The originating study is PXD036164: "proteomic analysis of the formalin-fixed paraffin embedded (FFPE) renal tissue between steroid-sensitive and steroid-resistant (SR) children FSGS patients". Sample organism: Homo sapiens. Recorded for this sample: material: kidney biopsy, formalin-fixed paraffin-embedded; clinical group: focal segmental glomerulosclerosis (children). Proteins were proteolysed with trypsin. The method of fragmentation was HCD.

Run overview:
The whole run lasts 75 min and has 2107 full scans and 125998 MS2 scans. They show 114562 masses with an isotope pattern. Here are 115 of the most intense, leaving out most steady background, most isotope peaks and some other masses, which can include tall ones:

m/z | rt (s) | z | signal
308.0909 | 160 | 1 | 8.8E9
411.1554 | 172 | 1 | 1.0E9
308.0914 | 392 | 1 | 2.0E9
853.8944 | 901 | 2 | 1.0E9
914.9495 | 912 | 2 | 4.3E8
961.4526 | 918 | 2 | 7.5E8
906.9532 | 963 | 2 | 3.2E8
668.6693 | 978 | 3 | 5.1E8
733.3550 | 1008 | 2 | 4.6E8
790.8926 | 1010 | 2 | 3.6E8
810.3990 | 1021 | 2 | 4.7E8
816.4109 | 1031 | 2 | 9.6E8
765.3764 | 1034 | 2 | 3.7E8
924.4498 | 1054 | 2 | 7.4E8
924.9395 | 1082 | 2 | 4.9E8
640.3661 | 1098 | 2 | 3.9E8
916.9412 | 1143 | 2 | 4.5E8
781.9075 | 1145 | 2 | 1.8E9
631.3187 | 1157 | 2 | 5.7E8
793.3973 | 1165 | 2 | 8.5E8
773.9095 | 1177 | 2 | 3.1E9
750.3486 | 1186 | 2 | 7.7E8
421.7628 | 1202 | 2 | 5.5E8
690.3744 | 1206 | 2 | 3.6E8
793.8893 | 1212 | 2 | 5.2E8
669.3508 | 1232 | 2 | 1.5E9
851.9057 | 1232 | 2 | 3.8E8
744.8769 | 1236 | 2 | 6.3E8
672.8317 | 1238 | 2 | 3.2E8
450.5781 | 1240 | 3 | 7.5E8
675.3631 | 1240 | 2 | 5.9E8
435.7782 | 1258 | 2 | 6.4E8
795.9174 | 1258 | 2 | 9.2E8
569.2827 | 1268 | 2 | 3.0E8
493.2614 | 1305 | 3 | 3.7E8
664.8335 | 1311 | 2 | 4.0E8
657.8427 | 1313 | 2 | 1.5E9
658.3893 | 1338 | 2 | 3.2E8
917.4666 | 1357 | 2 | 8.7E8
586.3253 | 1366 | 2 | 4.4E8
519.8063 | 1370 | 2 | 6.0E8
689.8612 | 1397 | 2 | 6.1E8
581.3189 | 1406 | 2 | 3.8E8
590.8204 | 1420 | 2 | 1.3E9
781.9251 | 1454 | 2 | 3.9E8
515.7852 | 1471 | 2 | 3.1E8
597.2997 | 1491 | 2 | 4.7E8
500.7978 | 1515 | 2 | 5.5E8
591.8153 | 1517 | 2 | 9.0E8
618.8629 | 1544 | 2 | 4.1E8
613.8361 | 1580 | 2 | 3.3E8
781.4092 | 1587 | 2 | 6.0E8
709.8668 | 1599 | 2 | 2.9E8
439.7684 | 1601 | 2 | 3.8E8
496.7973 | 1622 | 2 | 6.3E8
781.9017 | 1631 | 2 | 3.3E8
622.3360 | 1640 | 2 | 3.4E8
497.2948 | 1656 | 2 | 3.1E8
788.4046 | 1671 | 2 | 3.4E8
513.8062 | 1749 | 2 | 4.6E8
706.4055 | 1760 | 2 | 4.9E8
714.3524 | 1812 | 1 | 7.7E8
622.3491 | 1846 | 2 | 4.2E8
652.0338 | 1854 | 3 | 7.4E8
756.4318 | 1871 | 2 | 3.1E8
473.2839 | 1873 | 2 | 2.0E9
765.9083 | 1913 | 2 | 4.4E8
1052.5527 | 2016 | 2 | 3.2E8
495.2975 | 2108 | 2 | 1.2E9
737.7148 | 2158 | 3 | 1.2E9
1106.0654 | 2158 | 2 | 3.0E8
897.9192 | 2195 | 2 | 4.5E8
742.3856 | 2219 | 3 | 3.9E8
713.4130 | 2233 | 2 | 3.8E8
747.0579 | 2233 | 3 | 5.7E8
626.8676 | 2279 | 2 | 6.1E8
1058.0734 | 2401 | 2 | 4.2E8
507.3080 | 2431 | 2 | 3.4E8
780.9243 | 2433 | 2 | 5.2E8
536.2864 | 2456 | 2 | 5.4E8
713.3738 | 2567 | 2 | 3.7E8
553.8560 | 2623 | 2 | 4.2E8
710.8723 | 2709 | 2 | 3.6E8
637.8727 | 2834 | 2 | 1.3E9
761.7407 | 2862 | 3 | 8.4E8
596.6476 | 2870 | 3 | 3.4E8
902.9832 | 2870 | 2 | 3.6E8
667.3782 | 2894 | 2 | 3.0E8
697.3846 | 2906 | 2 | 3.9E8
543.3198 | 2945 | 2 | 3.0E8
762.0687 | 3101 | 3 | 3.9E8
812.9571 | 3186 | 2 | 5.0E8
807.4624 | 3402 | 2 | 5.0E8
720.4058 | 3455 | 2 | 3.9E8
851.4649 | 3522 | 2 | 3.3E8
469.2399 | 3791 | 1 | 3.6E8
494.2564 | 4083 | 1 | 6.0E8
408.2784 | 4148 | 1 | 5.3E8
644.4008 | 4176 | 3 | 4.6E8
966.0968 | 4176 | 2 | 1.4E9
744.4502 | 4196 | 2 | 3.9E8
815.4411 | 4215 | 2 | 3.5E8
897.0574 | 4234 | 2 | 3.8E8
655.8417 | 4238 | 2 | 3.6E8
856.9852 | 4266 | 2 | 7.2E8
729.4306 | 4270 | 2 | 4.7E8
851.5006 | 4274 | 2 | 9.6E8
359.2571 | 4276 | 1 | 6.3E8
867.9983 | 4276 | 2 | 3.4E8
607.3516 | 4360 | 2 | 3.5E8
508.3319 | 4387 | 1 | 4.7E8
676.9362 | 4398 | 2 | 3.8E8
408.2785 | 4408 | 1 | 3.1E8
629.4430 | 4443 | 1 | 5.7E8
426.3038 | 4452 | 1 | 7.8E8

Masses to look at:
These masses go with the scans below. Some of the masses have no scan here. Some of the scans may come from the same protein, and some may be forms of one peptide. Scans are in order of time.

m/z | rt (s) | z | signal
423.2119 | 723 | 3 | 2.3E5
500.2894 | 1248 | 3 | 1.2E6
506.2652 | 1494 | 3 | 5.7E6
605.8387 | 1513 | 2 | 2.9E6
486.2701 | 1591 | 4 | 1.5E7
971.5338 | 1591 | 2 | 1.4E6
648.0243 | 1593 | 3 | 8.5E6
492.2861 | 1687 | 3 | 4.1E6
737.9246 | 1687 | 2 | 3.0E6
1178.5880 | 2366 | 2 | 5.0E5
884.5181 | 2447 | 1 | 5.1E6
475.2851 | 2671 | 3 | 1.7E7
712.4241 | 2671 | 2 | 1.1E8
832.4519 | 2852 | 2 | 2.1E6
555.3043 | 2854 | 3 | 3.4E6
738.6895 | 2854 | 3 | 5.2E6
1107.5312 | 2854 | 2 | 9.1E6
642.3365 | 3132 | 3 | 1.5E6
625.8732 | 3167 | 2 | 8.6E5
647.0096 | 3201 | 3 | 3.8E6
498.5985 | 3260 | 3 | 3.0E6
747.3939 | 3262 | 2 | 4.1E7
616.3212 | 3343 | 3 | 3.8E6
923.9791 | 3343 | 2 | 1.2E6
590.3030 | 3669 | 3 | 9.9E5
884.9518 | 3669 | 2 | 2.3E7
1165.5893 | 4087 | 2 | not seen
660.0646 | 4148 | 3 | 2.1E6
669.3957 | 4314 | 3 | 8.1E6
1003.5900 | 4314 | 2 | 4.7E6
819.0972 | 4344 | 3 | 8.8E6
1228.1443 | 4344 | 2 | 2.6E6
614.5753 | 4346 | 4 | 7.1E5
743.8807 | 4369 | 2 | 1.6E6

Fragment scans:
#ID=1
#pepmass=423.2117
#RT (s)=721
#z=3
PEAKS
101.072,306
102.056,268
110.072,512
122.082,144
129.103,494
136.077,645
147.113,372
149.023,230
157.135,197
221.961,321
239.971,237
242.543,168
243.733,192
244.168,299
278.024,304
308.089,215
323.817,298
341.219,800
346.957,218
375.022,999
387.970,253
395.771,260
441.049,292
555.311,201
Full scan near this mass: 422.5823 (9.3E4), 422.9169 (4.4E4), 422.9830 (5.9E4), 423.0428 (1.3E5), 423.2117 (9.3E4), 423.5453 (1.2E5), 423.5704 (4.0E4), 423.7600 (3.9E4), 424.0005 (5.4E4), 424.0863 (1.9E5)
Assignment: no peptide assigned

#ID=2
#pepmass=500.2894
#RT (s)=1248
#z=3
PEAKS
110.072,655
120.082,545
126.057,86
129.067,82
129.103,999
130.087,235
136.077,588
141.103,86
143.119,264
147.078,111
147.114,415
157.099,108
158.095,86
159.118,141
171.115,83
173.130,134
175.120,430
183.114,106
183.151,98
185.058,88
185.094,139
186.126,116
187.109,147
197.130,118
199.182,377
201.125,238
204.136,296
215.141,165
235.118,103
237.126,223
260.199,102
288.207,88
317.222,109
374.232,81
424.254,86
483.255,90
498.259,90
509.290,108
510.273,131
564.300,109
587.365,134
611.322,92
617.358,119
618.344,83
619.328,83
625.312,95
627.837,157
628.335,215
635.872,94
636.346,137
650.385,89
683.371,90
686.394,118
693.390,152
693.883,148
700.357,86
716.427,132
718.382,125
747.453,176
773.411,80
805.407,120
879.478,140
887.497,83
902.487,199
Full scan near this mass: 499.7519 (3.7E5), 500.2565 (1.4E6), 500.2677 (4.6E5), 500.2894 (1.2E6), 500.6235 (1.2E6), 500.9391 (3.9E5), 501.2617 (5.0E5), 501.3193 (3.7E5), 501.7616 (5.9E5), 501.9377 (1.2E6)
Assignment: ILQQHGYATGLIGK (0.90)
Identified fragments: 147.114 [y1]; 204.136 [y2]; 317.222 [y3]; 879.478 [y9]; 693.390 [y13++]; 129.103 [y1-H2O]; 130.087 [y1-NH3]; 186.126 [y2-H2O]; 187.109 [y2-NH3]; 564.300 [y11-NH3++]; 627.837 [y12-H2O++]; 628.335 [y12-NH3++]; 498.259 [b9-NH3++]; 199.182 [a2]; 110.072 [imm H]; 136.077 [imm Y]

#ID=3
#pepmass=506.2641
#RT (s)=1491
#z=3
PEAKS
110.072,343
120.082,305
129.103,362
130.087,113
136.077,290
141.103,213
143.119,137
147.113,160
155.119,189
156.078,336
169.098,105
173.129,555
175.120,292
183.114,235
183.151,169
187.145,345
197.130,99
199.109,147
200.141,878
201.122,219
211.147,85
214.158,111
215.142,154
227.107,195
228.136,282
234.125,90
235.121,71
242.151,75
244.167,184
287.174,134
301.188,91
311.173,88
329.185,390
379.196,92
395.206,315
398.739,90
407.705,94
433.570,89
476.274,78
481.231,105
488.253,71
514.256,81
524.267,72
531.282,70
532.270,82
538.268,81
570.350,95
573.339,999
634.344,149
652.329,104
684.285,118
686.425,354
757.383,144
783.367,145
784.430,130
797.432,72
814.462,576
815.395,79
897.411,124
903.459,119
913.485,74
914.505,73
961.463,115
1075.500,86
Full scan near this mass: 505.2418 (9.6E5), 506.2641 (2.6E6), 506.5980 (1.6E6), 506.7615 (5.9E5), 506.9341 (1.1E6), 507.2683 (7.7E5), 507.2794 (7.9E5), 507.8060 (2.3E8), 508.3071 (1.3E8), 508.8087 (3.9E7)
Assignment: NITLNFGPQHPAAH (0.99)
Identified fragments: 156.078 [y1]; 395.206 [y4]; 532.270 [y5]; 757.383 [y7]; 379.196 [y7++]; 407.705 [y8++]; 961.463 [y9]; 481.231 [y9++]; 1075.500 [y10]; 538.268 [y10++]; 228.136 [b2]; 329.185 [b3]; 311.173 [b3-H2O]; 200.141 [a2]; 301.188 [a3]; 110.072 [imm H]; 120.082 [imm F]

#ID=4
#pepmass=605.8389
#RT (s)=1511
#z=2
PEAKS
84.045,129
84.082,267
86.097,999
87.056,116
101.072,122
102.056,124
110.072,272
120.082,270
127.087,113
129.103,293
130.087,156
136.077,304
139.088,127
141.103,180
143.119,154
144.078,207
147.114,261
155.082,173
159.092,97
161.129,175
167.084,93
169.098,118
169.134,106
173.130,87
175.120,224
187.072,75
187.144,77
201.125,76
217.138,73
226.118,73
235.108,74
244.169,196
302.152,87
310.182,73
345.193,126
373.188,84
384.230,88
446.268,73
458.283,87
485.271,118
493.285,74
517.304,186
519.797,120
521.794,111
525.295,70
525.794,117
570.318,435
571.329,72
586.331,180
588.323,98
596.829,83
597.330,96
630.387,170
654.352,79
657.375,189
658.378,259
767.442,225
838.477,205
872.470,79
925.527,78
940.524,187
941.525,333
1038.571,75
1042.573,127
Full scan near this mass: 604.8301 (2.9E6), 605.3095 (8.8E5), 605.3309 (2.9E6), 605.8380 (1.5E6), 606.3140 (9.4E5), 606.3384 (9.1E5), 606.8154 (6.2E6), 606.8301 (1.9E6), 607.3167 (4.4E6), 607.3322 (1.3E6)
Assignment: no peptide assigned

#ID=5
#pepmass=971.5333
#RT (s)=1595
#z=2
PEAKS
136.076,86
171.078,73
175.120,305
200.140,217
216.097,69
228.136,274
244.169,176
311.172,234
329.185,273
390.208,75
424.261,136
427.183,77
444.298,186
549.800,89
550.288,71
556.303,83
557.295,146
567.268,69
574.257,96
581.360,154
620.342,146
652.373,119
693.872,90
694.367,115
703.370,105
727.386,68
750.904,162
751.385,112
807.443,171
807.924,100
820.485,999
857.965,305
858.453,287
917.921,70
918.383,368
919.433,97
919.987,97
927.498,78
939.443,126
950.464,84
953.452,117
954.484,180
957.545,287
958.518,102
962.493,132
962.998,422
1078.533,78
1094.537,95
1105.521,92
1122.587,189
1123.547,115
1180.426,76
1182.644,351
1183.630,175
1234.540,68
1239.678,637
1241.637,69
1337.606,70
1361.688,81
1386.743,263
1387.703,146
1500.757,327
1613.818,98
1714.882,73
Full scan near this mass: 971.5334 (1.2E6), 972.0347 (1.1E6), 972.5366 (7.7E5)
Relative to scan 3, this peptide measures about 425.28 Da heavier. Recurring here: that scan's b2 and b3. Moved by the same mass, divided by the ion's charge: scan 3's y1 to 581.360 (y5 here), y4 to 820.485 (y8 here), y5 to 957.545 (y9 here), y7 to 1182.644 (y11 here), y8++ to 620.342 (y12++ here).
Assignment: NITLNFGPQHPAAHGVLR (0.99)
Identified fragments: 175.120 [y1]; 444.298 [y4]; 581.360 [y5]; 820.485 [y8]; 957.545 [y9]; 1182.644 [y11]; 1239.678 [y12]; 620.342 [y12++]; 1386.743 [y13]; 693.872 [y13++]; 1500.757 [y14]; 750.904 [y14++]; 807.443 [y15++]; 1714.882 [y16]; 857.965 [y16++]; 228.136 [b2]; 329.185 [b3]; 556.303 [b5]; 703.370 [b6]; 1122.587 [b10]; 1361.688 [b13]; 311.172 [b3-H2O]; 424.261 [b4-H2O]; 1105.521 [b10-NH3]; 200.140 [a2]; 962.998 [parent-NH3++]; 694.367 [y13++ M+1]

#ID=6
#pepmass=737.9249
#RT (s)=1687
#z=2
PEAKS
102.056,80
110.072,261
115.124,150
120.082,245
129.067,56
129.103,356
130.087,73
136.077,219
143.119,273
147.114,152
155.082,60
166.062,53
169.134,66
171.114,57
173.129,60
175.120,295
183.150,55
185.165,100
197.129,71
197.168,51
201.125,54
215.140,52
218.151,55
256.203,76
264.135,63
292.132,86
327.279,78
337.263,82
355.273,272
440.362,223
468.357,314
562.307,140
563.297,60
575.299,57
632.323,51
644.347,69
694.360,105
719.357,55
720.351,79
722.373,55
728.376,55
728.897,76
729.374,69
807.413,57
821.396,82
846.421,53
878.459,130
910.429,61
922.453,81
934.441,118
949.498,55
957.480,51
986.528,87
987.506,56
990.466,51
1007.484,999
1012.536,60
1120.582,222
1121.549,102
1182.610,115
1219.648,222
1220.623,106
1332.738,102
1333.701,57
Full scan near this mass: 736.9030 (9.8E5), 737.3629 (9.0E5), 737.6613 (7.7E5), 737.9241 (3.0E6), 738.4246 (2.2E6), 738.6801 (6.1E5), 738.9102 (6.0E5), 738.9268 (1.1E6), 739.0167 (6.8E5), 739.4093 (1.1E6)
Assignment: K(+14.02)LVIPSELGYGER (0.90)
Identified fragments: 175.120 [y1]; 694.360 [y6]; 910.429 [y8]; 1007.484 [y9]; 1120.582 [y10]; 1219.648 [y11]; 1332.738 [y12]; 256.203 [b2]; 355.273 [b3]; 468.357 [b4]; 990.466 [y9-NH3]; 337.263 [b3-H2O]; 115.124 [a1]; 327.279 [a3]; 440.362 [a4]; 143.119 [int(LG-CO)]; 171.114 [int(LG)]; 102.056 [imm E]; 136.077 [imm Y]

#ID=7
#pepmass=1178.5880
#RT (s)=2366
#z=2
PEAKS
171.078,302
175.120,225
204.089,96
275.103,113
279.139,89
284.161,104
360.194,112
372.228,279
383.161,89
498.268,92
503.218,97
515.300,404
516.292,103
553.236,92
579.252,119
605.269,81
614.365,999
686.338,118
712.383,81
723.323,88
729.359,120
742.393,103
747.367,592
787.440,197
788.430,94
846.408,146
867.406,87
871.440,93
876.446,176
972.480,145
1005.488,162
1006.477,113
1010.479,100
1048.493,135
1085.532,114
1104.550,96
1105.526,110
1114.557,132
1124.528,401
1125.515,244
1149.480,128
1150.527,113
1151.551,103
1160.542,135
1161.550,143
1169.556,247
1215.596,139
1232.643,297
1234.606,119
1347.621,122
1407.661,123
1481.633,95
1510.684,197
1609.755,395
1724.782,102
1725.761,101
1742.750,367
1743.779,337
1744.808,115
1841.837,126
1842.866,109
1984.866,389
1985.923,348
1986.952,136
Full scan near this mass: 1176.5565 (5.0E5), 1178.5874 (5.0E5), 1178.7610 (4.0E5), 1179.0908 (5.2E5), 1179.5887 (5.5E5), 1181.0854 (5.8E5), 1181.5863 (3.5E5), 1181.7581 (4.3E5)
Assignment: K(+14.02)TQPYDVYDQVEFDVPVGSR (0.85) or other (0.15)
Identified fragments: 175.120 [y1]; 515.300 [y5]; 614.365 [y6]; 876.446 [y8]; 1005.488 [y9]; 1104.550 [y10]; 1232.643 [y11]; 1609.755 [y14]; 1724.782 [y15]; 372.228 [b3]; 747.367 [b6]; 1124.528 [b9]; 1841.837 [b15]; 498.268 [y5-NH3]; 1215.596 [y11-NH3]; 1048.493 [y18-NH3++]; 729.359 [b6-H2O]; 1725.761 [b14-NH3]; 1010.479 [b17-H2O++]; 1169.556 [parent-H2O++]

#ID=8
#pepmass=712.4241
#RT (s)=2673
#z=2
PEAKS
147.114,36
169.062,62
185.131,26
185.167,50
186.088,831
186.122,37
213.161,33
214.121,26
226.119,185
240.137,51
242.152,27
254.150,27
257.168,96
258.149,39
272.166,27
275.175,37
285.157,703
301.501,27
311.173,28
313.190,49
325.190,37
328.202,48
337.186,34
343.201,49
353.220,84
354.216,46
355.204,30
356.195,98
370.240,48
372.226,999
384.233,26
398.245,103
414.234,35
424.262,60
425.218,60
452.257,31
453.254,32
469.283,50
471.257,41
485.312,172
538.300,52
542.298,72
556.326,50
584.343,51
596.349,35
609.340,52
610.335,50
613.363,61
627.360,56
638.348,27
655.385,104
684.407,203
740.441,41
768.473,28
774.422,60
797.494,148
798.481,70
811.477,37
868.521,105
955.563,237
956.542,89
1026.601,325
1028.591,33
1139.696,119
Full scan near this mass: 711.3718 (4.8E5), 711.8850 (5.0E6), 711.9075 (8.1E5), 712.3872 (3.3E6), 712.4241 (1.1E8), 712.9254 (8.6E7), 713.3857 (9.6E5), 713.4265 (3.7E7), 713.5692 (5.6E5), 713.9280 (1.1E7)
Assignment: ANVIASALAQIPQK (0.99)
Identified fragments: 147.114 [y1]; 275.175 [y2]; 372.226 [y3]; 485.312 [y4]; 613.363 [y5]; 684.407 [y6]; 797.494 [y7]; 868.521 [y8]; 955.563 [y9]; 1026.601 [y10]; 1139.696 [y11]; 186.088 [b2]; 285.157 [b3]; 398.245 [b4]; 469.283 [b5]; 740.441 [b8]; 811.477 [b9]; 258.149 [y2-NH3]; 354.216 [y3-H2O]; 355.204 [y3-NH3]; 596.349 [y5-NH3]; 169.062 [b2-NH3]; 452.257 [b5-NH3]; 538.300 [b6-H2O]; 609.340 [b7-H2O]; 185.131 [int(IA)]; 185.167 [int(VI-CO)]; 213.161 [int(VI)]; 214.121 [int(NV)]; 226.119 [int(PQ)]; 242.152 [int(QI)]; 313.190 [int(LAQ)]; 343.201 [int(IASA)]

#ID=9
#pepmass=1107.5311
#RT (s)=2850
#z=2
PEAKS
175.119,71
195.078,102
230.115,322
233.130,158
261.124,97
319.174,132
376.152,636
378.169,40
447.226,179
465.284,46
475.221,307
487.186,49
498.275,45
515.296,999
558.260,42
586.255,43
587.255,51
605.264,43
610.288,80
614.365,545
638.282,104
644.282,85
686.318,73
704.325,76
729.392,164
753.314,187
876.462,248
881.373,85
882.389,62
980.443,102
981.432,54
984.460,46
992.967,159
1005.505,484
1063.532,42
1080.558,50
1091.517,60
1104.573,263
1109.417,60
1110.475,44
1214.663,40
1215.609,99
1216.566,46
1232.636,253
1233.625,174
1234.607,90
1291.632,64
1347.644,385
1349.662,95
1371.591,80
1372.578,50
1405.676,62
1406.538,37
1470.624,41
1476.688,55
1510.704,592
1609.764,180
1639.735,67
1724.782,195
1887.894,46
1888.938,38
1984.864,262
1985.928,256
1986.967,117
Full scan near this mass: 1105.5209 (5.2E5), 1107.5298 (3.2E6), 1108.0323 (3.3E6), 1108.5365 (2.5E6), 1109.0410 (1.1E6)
Against scan 7, this peptide measures about 142.11 Da lighter. Recurring here: that scan's y1, y5, y6, y8, y9, y10, y11 and y14. Moved by the same mass: scan 7's b3 to 230.115 (b2 here), b6 to 605.264 (b5 here).
Assignment: TQPYDVYDQVEFDVPVGSR (0.99)
Identified fragments: 175.119 [y1]; 319.174 [y3]; 515.296 [y5]; 614.365 [y6]; 729.392 [y7]; 876.462 [y8]; 1005.505 [y9]; 1104.573 [y10]; 1232.636 [y11]; 1347.644 [y12]; 1510.704 [y13]; 1609.764 [y14]; 1887.894 [y16]; 992.967 [y17++]; 230.115 [b2]; 605.264 [b5]; 704.325 [b6]; 1110.475 [b9]; 498.275 [y5-NH3]; 1215.609 [y11-NH3]; 984.460 [y17-NH3++]; 587.255 [b5-H2O]; 686.318 [b6-H2O]; 233.130 [int(PY-CO)]; 261.124 [int(PY)]; 376.152 [int(PYD)]; 378.169 [int(YDV)]; 475.221 [int(PYDV)]; 638.282 [int(PYDVY)]; 753.314 [int(PYDVYD)]

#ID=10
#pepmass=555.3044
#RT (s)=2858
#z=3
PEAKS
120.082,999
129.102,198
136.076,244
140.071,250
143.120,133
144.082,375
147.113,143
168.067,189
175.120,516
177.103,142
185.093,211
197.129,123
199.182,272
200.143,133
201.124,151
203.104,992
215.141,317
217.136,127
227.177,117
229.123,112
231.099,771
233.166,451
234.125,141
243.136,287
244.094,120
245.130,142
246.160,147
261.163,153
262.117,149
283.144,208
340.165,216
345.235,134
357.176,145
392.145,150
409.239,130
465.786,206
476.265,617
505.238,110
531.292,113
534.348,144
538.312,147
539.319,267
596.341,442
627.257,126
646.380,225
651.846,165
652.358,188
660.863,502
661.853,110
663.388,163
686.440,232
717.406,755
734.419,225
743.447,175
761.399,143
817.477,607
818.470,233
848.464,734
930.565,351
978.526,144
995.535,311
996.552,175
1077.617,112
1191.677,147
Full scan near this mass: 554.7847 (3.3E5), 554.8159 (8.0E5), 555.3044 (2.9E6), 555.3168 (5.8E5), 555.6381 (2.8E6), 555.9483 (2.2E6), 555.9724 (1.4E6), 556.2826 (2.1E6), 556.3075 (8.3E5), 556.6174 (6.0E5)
Assignment: TELENFIMQQIK(+14.02)R (0.85) or other (0.15)
Identified fragments: 175.120 [y1]; 686.440 [y5]; 817.477 [y6]; 409.239 [y6++]; 930.565 [y7]; 465.786 [y7++]; 539.319 [y8++]; 1191.677 [y9]; 596.341 [y9++]; 660.863 [y10++]; 717.406 [y11++]; 231.099 [b2]; 652.358 [y10-NH3++]; 203.104 [a2]; 215.141 [int(EL-CO)]; 233.166 [int(FI-CO)]; 243.136 [int(EL)]; 244.094 [int(EN)]; 261.163 [int(FI)]; 120.082 [imm F]

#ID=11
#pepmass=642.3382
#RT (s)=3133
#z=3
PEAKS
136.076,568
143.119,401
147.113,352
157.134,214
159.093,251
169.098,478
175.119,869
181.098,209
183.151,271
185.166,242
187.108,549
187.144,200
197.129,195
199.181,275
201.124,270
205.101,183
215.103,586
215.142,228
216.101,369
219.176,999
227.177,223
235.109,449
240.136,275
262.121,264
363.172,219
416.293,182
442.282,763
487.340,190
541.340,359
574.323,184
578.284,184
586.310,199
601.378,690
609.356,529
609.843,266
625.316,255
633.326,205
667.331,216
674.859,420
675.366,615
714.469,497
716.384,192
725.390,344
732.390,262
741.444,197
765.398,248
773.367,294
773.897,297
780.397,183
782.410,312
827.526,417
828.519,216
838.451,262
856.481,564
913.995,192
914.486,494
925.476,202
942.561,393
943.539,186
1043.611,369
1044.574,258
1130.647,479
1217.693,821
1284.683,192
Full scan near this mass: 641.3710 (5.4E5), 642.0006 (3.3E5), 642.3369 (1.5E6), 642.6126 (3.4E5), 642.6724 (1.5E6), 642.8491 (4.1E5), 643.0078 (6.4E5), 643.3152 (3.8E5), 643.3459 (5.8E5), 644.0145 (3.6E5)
Assignment: VDFNTMSSTDLLNALKR (0.99)
Identified fragments: 175.119 [y1]; 416.293 [y3]; 487.340 [y4]; 601.378 [y5]; 714.469 [y6]; 942.561 [y8]; 1043.611 [y9]; 1130.647 [y10]; 1217.693 [y11]; 609.356 [y11++]; 674.859 [y12++]; 725.390 [y13++]; 782.410 [y14++]; 215.103 [b2]; 716.384 [y13-H2O++]; 773.897 [y14-NH3++]; 187.108 [a2]; 675.366 [y12++ M+1]

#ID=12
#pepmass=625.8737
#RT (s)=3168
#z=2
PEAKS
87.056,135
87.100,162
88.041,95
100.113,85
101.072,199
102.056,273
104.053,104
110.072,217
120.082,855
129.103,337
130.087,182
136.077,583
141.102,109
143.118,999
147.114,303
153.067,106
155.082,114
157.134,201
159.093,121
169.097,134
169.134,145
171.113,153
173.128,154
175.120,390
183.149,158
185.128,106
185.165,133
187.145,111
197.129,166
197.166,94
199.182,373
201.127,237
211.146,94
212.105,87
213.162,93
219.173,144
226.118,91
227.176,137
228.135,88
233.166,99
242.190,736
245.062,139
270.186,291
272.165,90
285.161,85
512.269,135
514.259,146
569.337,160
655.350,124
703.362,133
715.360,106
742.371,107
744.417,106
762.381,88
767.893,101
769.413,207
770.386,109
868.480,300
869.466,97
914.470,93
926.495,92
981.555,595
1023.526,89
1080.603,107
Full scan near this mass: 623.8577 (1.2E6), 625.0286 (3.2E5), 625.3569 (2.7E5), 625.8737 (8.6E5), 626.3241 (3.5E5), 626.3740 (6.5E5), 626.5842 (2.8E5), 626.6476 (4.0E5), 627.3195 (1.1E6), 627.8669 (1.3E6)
Assignment: (+57.02)-LVLVNAVYFR (0.85) or other (0.15)
Identified fragments: 175.120 [y1]; 655.350 [y5]; 769.413 [y6]; 868.480 [y7]; 981.555 [y8]; 1080.603 [y9]; 171.113 [b1]; 270.186 [b2]; 143.118 [a1]; 242.190 [a2]; 185.165 [int(VL-CO)]; 213.162 [int(VL)]; 87.056 [imm N]; 120.082 [imm F]; 136.077 [imm Y]

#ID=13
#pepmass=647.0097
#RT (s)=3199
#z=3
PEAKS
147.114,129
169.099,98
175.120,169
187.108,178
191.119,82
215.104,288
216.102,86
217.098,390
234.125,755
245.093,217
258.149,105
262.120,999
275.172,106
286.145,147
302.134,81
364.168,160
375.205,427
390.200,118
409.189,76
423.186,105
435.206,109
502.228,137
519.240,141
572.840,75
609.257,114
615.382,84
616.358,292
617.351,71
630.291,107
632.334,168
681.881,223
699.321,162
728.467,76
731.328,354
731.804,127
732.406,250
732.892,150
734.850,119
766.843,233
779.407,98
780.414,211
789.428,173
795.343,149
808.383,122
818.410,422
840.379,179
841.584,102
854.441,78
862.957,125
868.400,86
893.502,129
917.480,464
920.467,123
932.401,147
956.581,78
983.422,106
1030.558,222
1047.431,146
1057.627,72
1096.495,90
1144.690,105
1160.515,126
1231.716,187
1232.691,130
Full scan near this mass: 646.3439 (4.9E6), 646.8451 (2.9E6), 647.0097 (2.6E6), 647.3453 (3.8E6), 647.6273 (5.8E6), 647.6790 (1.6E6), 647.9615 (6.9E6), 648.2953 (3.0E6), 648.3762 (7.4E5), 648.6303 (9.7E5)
Against scan 11, this peptide measures about 14.01 Da heavier. The peaks in common include scan 11's b2 and y1. Shifted by that mass: scan 11's y5 to 615.382, y6 to 728.467, y8 to 956.581, y9 to 1057.627, y11 to 1231.716.
Assignment: VDFNTMSSTDLLNALK(+14.02)R (0.65) or VDFNTMSSTD(+14.02)LLNALKR (0.20) or other (0.15)
Identified fragments for the first candidate: 175.120 [y1]; 615.382 [y5]; 728.467 [y6]; 956.581 [y8]; 1057.627 [y9]; 1144.690 [y10]; 572.840 [y10++]; 1231.716 [y11]; 616.358 [y11++]; 681.881 [y12++]; 732.406 [y13++]; 789.428 [y14++]; 862.957 [y15++]; 920.467 [y16++]; 215.104 [b2]; 795.343 [b7]; 983.422 [b9]; 780.414 [y14-H2O++]; 854.441 [y15-NH3++]; 187.108 [a2]

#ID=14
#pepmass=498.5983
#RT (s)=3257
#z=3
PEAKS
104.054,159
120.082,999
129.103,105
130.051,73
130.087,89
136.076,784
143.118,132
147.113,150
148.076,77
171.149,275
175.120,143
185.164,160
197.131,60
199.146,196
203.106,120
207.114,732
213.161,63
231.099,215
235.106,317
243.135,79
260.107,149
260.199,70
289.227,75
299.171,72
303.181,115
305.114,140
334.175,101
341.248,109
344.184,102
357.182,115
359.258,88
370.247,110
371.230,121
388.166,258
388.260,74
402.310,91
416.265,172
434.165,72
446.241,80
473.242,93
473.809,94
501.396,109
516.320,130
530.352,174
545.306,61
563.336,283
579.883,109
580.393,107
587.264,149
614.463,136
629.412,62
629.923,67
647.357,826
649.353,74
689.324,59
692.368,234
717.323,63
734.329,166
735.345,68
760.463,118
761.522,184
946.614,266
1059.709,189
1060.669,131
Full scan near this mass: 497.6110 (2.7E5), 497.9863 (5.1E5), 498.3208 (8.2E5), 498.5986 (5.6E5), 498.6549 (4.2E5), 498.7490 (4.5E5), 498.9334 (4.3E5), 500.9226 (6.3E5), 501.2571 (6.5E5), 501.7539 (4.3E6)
Compared with scan 10, the neutral mass is about 170.12 Da lighter. Recurring here: that scan's b2. Shifted by that mass: that scan's y5 to 516.320 (y4 here), y6 to 647.357 (y5 here).
Assignment: TELENFIMQQIK (0.99)
Identified fragments: 147.113 [y1]; 260.199 [y2]; 388.260 [y3]; 516.320 [y4]; 647.357 [y5]; 231.099 [b2]; 344.184 [b3]; 587.264 [b5]; 734.329 [b6]; 129.103 [y1-H2O]; 130.087 [y1-NH3]; 370.247 [y3-H2O]; 371.230 [y3-NH3]; 717.323 [b6-NH3]; 203.106 [a2]; 357.182 [int(LEN)]; 388.166 [int(MQQ)]; 104.054 [imm M]; 120.082 [imm F]

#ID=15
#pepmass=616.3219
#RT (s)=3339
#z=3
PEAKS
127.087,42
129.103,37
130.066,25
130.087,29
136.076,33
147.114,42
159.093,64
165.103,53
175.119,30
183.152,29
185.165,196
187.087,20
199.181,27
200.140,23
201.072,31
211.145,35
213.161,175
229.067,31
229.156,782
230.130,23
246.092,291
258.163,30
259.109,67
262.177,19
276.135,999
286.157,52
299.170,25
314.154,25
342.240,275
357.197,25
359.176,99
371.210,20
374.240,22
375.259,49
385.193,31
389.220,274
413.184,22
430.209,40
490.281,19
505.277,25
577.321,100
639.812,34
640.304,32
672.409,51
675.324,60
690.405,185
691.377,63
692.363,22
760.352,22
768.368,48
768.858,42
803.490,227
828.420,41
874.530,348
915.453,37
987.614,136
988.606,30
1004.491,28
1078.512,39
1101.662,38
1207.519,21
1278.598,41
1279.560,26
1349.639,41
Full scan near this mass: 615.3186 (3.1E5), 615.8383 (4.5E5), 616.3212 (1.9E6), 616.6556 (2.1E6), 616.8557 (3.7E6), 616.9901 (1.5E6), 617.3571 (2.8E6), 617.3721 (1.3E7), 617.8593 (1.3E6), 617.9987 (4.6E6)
Assignment: VLVWAAEYSHWMNIK (0.99)
Identified fragments: 147.114 [y1]; 374.240 [y3]; 505.277 [y4]; 828.420 [y6]; 915.453 [y7]; 1078.512 [y8]; 1278.598 [y10]; 639.812 [y10++]; 1349.639 [y11]; 675.324 [y11++]; 768.368 [y12++]; 213.161 [b2]; 129.103 [y1-H2O]; 130.087 [y1-NH3]; 185.165 [a2]; 136.076 [imm Y]; 159.093 [imm W]

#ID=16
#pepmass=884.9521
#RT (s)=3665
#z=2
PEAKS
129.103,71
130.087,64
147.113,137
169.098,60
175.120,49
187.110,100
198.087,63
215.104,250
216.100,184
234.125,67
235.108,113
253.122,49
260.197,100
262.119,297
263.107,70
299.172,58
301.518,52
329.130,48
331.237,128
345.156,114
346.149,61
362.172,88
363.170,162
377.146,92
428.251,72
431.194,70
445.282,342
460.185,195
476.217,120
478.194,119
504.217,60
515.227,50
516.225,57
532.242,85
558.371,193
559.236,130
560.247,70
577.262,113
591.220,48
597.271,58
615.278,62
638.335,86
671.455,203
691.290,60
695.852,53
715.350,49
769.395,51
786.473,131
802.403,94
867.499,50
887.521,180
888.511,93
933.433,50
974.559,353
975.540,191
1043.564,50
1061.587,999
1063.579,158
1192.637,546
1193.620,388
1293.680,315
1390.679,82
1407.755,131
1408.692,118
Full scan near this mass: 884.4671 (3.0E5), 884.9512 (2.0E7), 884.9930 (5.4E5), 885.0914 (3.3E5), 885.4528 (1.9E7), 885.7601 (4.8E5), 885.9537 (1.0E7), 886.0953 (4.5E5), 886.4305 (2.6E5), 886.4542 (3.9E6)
Compared with scan 11, the neutral mass is about 156.10 Da lighter. Shared peaks include scan 11's b2. Moved by the same mass: that scan's y3 to 260.197 (y2 here), y4 to 331.237 (y3 here), y5 to 445.282 (y4 here), y6 to 558.371 (y5 here), y8 to 786.473 (y7 here).
Assignment: VDFNTMSSTDLLNALK (0.99)
Identified fragments: 147.113 [y1]; 260.197 [y2]; 331.237 [y3]; 445.282 [y4]; 558.371 [y5]; 671.455 [y6]; 786.473 [y7]; 887.521 [y8]; 974.559 [y9]; 1061.587 [y10]; 1192.637 [y11]; 1293.680 [y12]; 215.104 [b2]; 362.172 [b3]; 476.217 [b4]; 577.262 [b5]; 129.103 [y1-H2O]; 130.087 [y1-NH3]; 428.251 [y4-NH3]; 1043.564 [y10-H2O]; 638.335 [y12-H2O++]; 1390.679 [y13-NH3]; 695.852 [y13-NH3++]; 769.395 [y14-NH3++]; 560.247 [b5-NH3]; 691.290 [b6-NH3]; 187.110 [a2]; 198.087 [int(NT-H2O)]; 216.100 [int(NT)]; 234.125 [int(FN-CO)]; 262.119 [int(FN)]; 299.172 [int(LNA)]; 345.156 [int(FNT-H2O)]; 363.170 [int(FNT)]; 377.146 [int(DFN)]; 478.194 [int(DFNT)]

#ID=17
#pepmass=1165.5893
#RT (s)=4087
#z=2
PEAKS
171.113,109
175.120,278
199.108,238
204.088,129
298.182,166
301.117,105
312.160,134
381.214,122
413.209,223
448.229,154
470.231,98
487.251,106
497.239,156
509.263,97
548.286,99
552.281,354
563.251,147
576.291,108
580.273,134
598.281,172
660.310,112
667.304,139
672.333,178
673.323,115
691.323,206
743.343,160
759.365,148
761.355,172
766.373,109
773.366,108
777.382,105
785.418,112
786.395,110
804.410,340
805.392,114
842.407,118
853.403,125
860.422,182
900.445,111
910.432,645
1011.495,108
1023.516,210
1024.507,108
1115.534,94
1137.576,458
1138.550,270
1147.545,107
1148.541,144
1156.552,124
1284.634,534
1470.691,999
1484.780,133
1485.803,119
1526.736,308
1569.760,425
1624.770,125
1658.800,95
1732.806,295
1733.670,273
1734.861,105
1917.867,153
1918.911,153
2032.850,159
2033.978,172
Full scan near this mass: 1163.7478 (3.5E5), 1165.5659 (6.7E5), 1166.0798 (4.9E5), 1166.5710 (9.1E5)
Assignment: PGGVHQDLPLGLMDDIYQFSK (0.90)
Identified fragments: 381.214 [y3]; 509.263 [y4]; 672.333 [y5]; 785.418 [y6]; 900.445 [y7]; 1526.736 [y13]; 448.229 [b5]; 576.291 [b6]; 691.323 [b7]; 804.410 [b8]; 773.366 [b15++]; 1658.800 [b16]; 786.395 [b8-H2O]; 1156.552 [parent-H2O++]

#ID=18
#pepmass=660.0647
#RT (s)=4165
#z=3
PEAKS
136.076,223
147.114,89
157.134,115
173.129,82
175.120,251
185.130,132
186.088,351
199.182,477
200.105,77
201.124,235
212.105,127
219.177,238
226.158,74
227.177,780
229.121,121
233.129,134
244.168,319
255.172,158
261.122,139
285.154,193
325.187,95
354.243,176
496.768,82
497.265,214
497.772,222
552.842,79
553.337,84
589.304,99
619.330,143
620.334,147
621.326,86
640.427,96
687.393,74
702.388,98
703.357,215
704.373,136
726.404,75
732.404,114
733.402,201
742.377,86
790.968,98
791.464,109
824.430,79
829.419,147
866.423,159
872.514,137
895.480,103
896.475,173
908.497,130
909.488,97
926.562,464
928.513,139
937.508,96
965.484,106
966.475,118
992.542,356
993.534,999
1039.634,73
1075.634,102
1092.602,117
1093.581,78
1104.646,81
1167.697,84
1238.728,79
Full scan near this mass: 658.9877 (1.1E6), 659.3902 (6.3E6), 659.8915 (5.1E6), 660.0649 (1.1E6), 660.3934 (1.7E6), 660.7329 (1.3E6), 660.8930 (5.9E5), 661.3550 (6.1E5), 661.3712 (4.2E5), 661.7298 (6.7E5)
Compared with scan 8, this peptide measures about 554.34 Da heavier. Recurring here: scan 8's b2 and b3. Moved by the same mass: that scan's y3 to 926.562 (y7 here), y4 to 1039.634 (y8 here), y5 to 1167.697 (y9 here), y6 to 1238.728 (y10 here).
Assignment: ANVIASALAQIPQKVLWR (0.90)
Identified fragments: 175.120 [y1]; 926.562 [y7]; 1039.634 [y8]; 1167.697 [y9]; 1238.728 [y10]; 790.968 [y14++]; 186.088 [b2]; 285.154 [b3]; 791.464 [y14++ M+1]

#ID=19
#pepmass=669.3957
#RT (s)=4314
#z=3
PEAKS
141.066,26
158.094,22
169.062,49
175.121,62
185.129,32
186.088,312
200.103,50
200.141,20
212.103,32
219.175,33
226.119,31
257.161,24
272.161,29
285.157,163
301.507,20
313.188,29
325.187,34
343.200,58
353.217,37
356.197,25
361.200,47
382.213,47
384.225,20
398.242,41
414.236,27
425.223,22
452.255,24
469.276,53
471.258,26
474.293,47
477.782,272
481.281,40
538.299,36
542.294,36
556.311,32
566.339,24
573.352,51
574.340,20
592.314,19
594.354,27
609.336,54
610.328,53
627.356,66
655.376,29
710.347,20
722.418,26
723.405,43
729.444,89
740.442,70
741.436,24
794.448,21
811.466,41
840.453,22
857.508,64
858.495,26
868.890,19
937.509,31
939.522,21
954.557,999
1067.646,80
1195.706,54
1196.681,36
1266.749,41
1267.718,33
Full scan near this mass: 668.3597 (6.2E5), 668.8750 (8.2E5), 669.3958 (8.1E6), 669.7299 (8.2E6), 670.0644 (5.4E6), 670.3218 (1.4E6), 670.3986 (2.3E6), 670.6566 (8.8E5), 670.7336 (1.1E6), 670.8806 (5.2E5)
Relative to scan 18, this peptide measures about 27.99 Da heavier. Recurring here: scan 18's b2, b3 and y1. Moved by the same mass: scan 18's y7 to 954.557, y8 to 1067.646, y9 to 1195.706.
Assignment: ANVIASALAQIPQK(+27.99)VLWR (0.90)
Identified fragments: 175.121 [y1]; 361.200 [y2]; 474.293 [y3]; 573.352 [y4]; 729.444 [y5]; 857.508 [y6]; 954.557 [y7]; 477.782 [y7++]; 1067.646 [y8]; 1195.706 [y9]; 1266.749 [y10]; 186.088 [b2]; 285.157 [b3]; 398.242 [b4]; 469.276 [b5]; 556.311 [b6]; 627.356 [b7]; 740.442 [b8]; 811.466 [b9]; 939.522 [b10]; 937.509 [y7-NH3]; 169.062 [b2-NH3]; 452.255 [b5-NH3]; 538.299 [b6-H2O]; 609.336 [b7-H2O]; 610.328 [b7-NH3]; 722.418 [b8-H2O]; 723.405 [b8-NH3]; 794.448 [b9-NH3]; 158.094 [a2]; 257.161 [a3]; 185.129 [int(IA)]; 200.103 [int(AQ)]; 226.119 [int(PQ)]; 272.161 [int(IAS)]; 313.188 [int(LAQ)]; 343.200 [int(IASA)]; 382.213 [int(PQK(+27.99))]; 384.225 [int(QK(+27.99)V)]; 481.281 [int(PQK(+27.99)V)]

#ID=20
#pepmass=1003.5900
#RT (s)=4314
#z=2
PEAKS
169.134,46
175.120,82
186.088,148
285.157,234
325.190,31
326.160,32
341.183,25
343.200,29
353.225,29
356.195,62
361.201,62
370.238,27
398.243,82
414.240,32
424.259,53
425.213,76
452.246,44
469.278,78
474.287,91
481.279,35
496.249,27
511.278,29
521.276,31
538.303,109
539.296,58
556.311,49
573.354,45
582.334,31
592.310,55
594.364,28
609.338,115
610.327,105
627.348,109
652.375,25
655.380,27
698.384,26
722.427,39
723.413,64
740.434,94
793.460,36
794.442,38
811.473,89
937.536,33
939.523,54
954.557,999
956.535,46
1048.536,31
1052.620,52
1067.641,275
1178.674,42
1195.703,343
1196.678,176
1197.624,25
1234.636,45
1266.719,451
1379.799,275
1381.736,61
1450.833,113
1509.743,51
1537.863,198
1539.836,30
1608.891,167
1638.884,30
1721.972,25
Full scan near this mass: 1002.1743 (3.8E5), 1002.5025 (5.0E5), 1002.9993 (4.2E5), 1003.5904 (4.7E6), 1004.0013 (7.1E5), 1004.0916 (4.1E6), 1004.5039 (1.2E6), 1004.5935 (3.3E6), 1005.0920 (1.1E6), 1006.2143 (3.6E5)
The same neutral mass as scan 19, at another charge and at about the same time. The peaks in common include scan 19's b10, y1, y2, y3, y4, y7, y8 and y9.
Assignment: ANVIASALAQIPQK(+27.99)VLWR (0.90)
Identified fragments: 175.120 [y1]; 361.201 [y2]; 474.287 [y3]; 573.354 [y4]; 954.557 [y7]; 1067.641 [y8]; 1195.703 [y9]; 1266.719 [y10]; 186.088 [b2]; 285.157 [b3]; 398.243 [b4]; 469.278 [b5]; 556.311 [b6]; 627.348 [b7]; 740.434 [b8]; 811.473 [b9]; 939.523 [b10]; 1052.620 [b11]; 937.536 [y7-NH3]; 1178.674 [y9-NH3]; 452.246 [b5-NH3]; 538.303 [b6-H2O]; 609.338 [b7-H2O]; 610.327 [b7-NH3]; 722.427 [b8-H2O]; 723.413 [b8-NH3]; 793.460 [b9-H2O]; 794.442 [b9-NH3]; 343.200 [int(IASA)]; 481.279 [int(PQK(+27.99)V)]; 594.364 [int(PQK(+27.99)VL)]

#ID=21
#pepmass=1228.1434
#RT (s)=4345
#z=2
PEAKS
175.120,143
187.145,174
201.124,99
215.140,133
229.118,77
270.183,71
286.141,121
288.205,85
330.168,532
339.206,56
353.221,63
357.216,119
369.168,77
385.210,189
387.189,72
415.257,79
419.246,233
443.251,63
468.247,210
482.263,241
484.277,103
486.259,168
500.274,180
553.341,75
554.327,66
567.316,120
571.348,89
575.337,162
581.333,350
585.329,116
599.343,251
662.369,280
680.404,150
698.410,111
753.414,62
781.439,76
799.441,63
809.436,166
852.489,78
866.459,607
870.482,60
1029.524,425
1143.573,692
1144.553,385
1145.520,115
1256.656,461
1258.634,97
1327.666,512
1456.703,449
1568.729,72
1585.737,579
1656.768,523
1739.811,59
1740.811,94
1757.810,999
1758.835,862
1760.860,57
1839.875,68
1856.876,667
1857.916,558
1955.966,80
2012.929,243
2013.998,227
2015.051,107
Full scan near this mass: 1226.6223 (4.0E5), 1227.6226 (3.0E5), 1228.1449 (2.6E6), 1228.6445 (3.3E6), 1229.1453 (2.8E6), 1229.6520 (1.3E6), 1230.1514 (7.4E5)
Assignment: TIDIGVVTAEEALNYGFSGVMLR (0.99)
Identified fragments: 175.120 [y1]; 288.205 [y2]; 419.246 [y3]; 575.337 [y5]; 662.369 [y6]; 809.436 [y7]; 866.459 [y8]; 1029.524 [y9]; 1143.573 [y10]; 1256.656 [y11]; 215.140 [b2]; 330.168 [b3]; 443.251 [b4]; 500.274 [b5]; 599.343 [b6]; 698.410 [b7]; 482.263 [b5-H2O]; 581.333 [b6-H2O]; 680.404 [b7-H2O]; 781.439 [b8-H2O]; 852.489 [b9-H2O]; 187.145 [a2]; 415.257 [a4]; 571.348 [a6]; 201.124 [int(VT)]; 229.118 [int(ID)]; 270.183 [int(IGV)]; 286.141 [int(DIG)]; 357.216 [int(GVVT)]; 385.210 [int(DIGV)]

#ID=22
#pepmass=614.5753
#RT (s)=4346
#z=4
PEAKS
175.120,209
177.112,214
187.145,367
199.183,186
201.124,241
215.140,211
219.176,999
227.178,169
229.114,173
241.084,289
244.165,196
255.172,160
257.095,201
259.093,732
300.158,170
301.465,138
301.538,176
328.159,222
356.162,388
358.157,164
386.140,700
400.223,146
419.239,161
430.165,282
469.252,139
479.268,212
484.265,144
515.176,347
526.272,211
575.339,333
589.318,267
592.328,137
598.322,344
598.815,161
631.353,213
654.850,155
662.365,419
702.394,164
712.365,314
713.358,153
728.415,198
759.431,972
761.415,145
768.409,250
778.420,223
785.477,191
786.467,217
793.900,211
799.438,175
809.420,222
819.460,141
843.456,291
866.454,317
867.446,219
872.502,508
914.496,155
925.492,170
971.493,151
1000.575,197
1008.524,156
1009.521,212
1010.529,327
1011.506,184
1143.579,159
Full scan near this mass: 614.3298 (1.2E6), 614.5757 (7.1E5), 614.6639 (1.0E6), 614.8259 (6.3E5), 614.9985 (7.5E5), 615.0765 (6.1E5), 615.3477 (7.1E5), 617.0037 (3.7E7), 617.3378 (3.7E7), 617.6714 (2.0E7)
Same neutral mass as scan 21, in a different charge state and at about the same time. Recurring here: scan 21's b2, y1, y3, y5, y6, y7, y8 and y10.
Assignment: TIDIGVVTAEEALNYGFSGVMLR (0.90)
Identified fragments: 175.120 [y1]; 419.239 [y3]; 575.339 [y5]; 662.365 [y6]; 809.420 [y7]; 866.454 [y8]; 1143.579 [y10]; 215.140 [b2]; 1011.506 [y9-H2O]; 187.145 [a2]

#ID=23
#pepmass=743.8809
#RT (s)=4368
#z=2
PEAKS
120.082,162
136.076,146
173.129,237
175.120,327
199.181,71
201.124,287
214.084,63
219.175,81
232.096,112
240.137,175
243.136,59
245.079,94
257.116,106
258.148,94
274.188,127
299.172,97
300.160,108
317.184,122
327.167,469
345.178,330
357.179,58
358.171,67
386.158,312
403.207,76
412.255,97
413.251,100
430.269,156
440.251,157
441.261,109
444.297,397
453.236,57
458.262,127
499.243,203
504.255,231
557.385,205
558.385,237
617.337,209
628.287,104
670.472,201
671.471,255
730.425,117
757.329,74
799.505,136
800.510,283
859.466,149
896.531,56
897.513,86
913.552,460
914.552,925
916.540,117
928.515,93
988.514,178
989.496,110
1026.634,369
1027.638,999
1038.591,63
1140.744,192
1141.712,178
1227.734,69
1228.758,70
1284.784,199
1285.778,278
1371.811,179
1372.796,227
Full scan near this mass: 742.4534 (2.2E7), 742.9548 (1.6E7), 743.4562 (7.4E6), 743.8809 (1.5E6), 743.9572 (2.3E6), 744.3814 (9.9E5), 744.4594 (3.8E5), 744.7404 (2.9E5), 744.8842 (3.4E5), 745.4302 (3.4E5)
Assignment: (+27.99)-LDELEELLTNNR (0.85) or other (0.15)
Identified fragments: 175.120 [y1]; 403.207 [y3]; 504.255 [y4]; 617.337 [y5]; 730.425 [y6]; 859.466 [y7]; 988.514 [y8]; 257.116 [b2]; 386.158 [b3]; 499.243 [b4]; 628.287 [b5]; 757.329 [b6]

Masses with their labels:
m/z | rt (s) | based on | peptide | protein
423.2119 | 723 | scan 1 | unassigned | -
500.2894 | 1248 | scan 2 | ILQQHGYATGLIGK | ARSD
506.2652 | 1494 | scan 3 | NITLNFGPQHPAAH | NDUFS2
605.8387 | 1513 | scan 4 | unassigned | -
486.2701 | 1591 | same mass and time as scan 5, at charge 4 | NITLNFGPQHPAAHGVLR | NDUFS2
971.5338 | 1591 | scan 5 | NITLNFGPQHPAAHGVLR | NDUFS2
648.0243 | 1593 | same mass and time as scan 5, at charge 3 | NITLNFGPQHPAAHGVLR | NDUFS2
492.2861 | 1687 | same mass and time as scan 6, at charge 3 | K(+14.02)LVIPSELGYGER | FKBP2
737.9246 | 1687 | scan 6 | K(+14.02)LVIPSELGYGER | FKBP2
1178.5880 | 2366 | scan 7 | K(+14.02)TQPYDVYDQVEFDVPVGSR | NDUFS2
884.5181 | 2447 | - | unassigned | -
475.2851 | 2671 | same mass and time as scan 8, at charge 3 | ANVIASALAQIPQK | UGT2B7
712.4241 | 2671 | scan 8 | ANVIASALAQIPQK | UGT2B7
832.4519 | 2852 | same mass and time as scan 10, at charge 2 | TELENFIMQQIK(+14.02)R | UGT2B7
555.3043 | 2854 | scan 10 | TELENFIMQQIK(+14.02)R | UGT2B7
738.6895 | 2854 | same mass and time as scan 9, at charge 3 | TQPYDVYDQVEFDVPVGSR | NDUFS2
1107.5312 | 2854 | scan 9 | TQPYDVYDQVEFDVPVGSR | NDUFS2
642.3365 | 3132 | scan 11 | VDFNTMSSTDLLNALKR | UGT2B7
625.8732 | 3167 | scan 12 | (+57.02)-LVLVNAVYFR | SERPINB6
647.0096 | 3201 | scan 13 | VDFNTMSSTDLLNALK(+14.02)R (site uncertain) | UGT2B7
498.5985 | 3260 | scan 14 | TELENFIMQQIK | UGT2B7
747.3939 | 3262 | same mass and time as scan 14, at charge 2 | TELENFIMQQIK | UGT2B7
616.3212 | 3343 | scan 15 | VLVWAAEYSHWMNIK | UGT2B7
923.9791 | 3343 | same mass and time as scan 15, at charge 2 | VLVWAAEYSHWMNIK | UGT2B7
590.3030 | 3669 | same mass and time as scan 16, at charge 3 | VDFNTMSSTDLLNALK | UGT2B7 (or a close relative)
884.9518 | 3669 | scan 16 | VDFNTMSSTDLLNALK | UGT2B7 (or a close relative)
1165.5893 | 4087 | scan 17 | PGGVHQDLPLGLMDDIYQFSK | NDUFS2
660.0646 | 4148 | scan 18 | ANVIASALAQIPQKVLWR | UGT2B7
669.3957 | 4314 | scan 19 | ANVIASALAQIPQK(+27.99)VLWR | UGT2B7
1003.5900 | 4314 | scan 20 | ANVIASALAQIPQK(+27.99)VLWR | UGT2B7
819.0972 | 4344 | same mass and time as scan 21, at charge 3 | TIDIGVVTAEEALNYGFSGVMLR | NDUFS2
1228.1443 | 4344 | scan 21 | TIDIGVVTAEEALNYGFSGVMLR | NDUFS2
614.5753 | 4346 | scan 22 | TIDIGVVTAEEALNYGFSGVMLR | NDUFS2
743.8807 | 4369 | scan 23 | (+27.99)-LDELEELLTNNR | NDUFS2

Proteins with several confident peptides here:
- Scans 3, 5, 7, 9, 17, 21, 22 and 23: 7 peptides of NADH dehydrogenase [ubiquinone] iron-sulfur protein 2, mitochondrial (NDUFS2, O75306). These scans cover residues 79-96, 229-249, 255-266, 272-294 and 304-323 of its 463 residues.
- Scans 8, 10, 11, 13, 14, 15, 16, 18, 19 and 20: 7 peptides of UDP-glucuronosyltransferase 2B7 (UGT2B7, P16662). These scans cover residues 26-40, 84-96, 321-338 and 415-431 of its 529 residues. 1 of the peptides could also come from a close relative.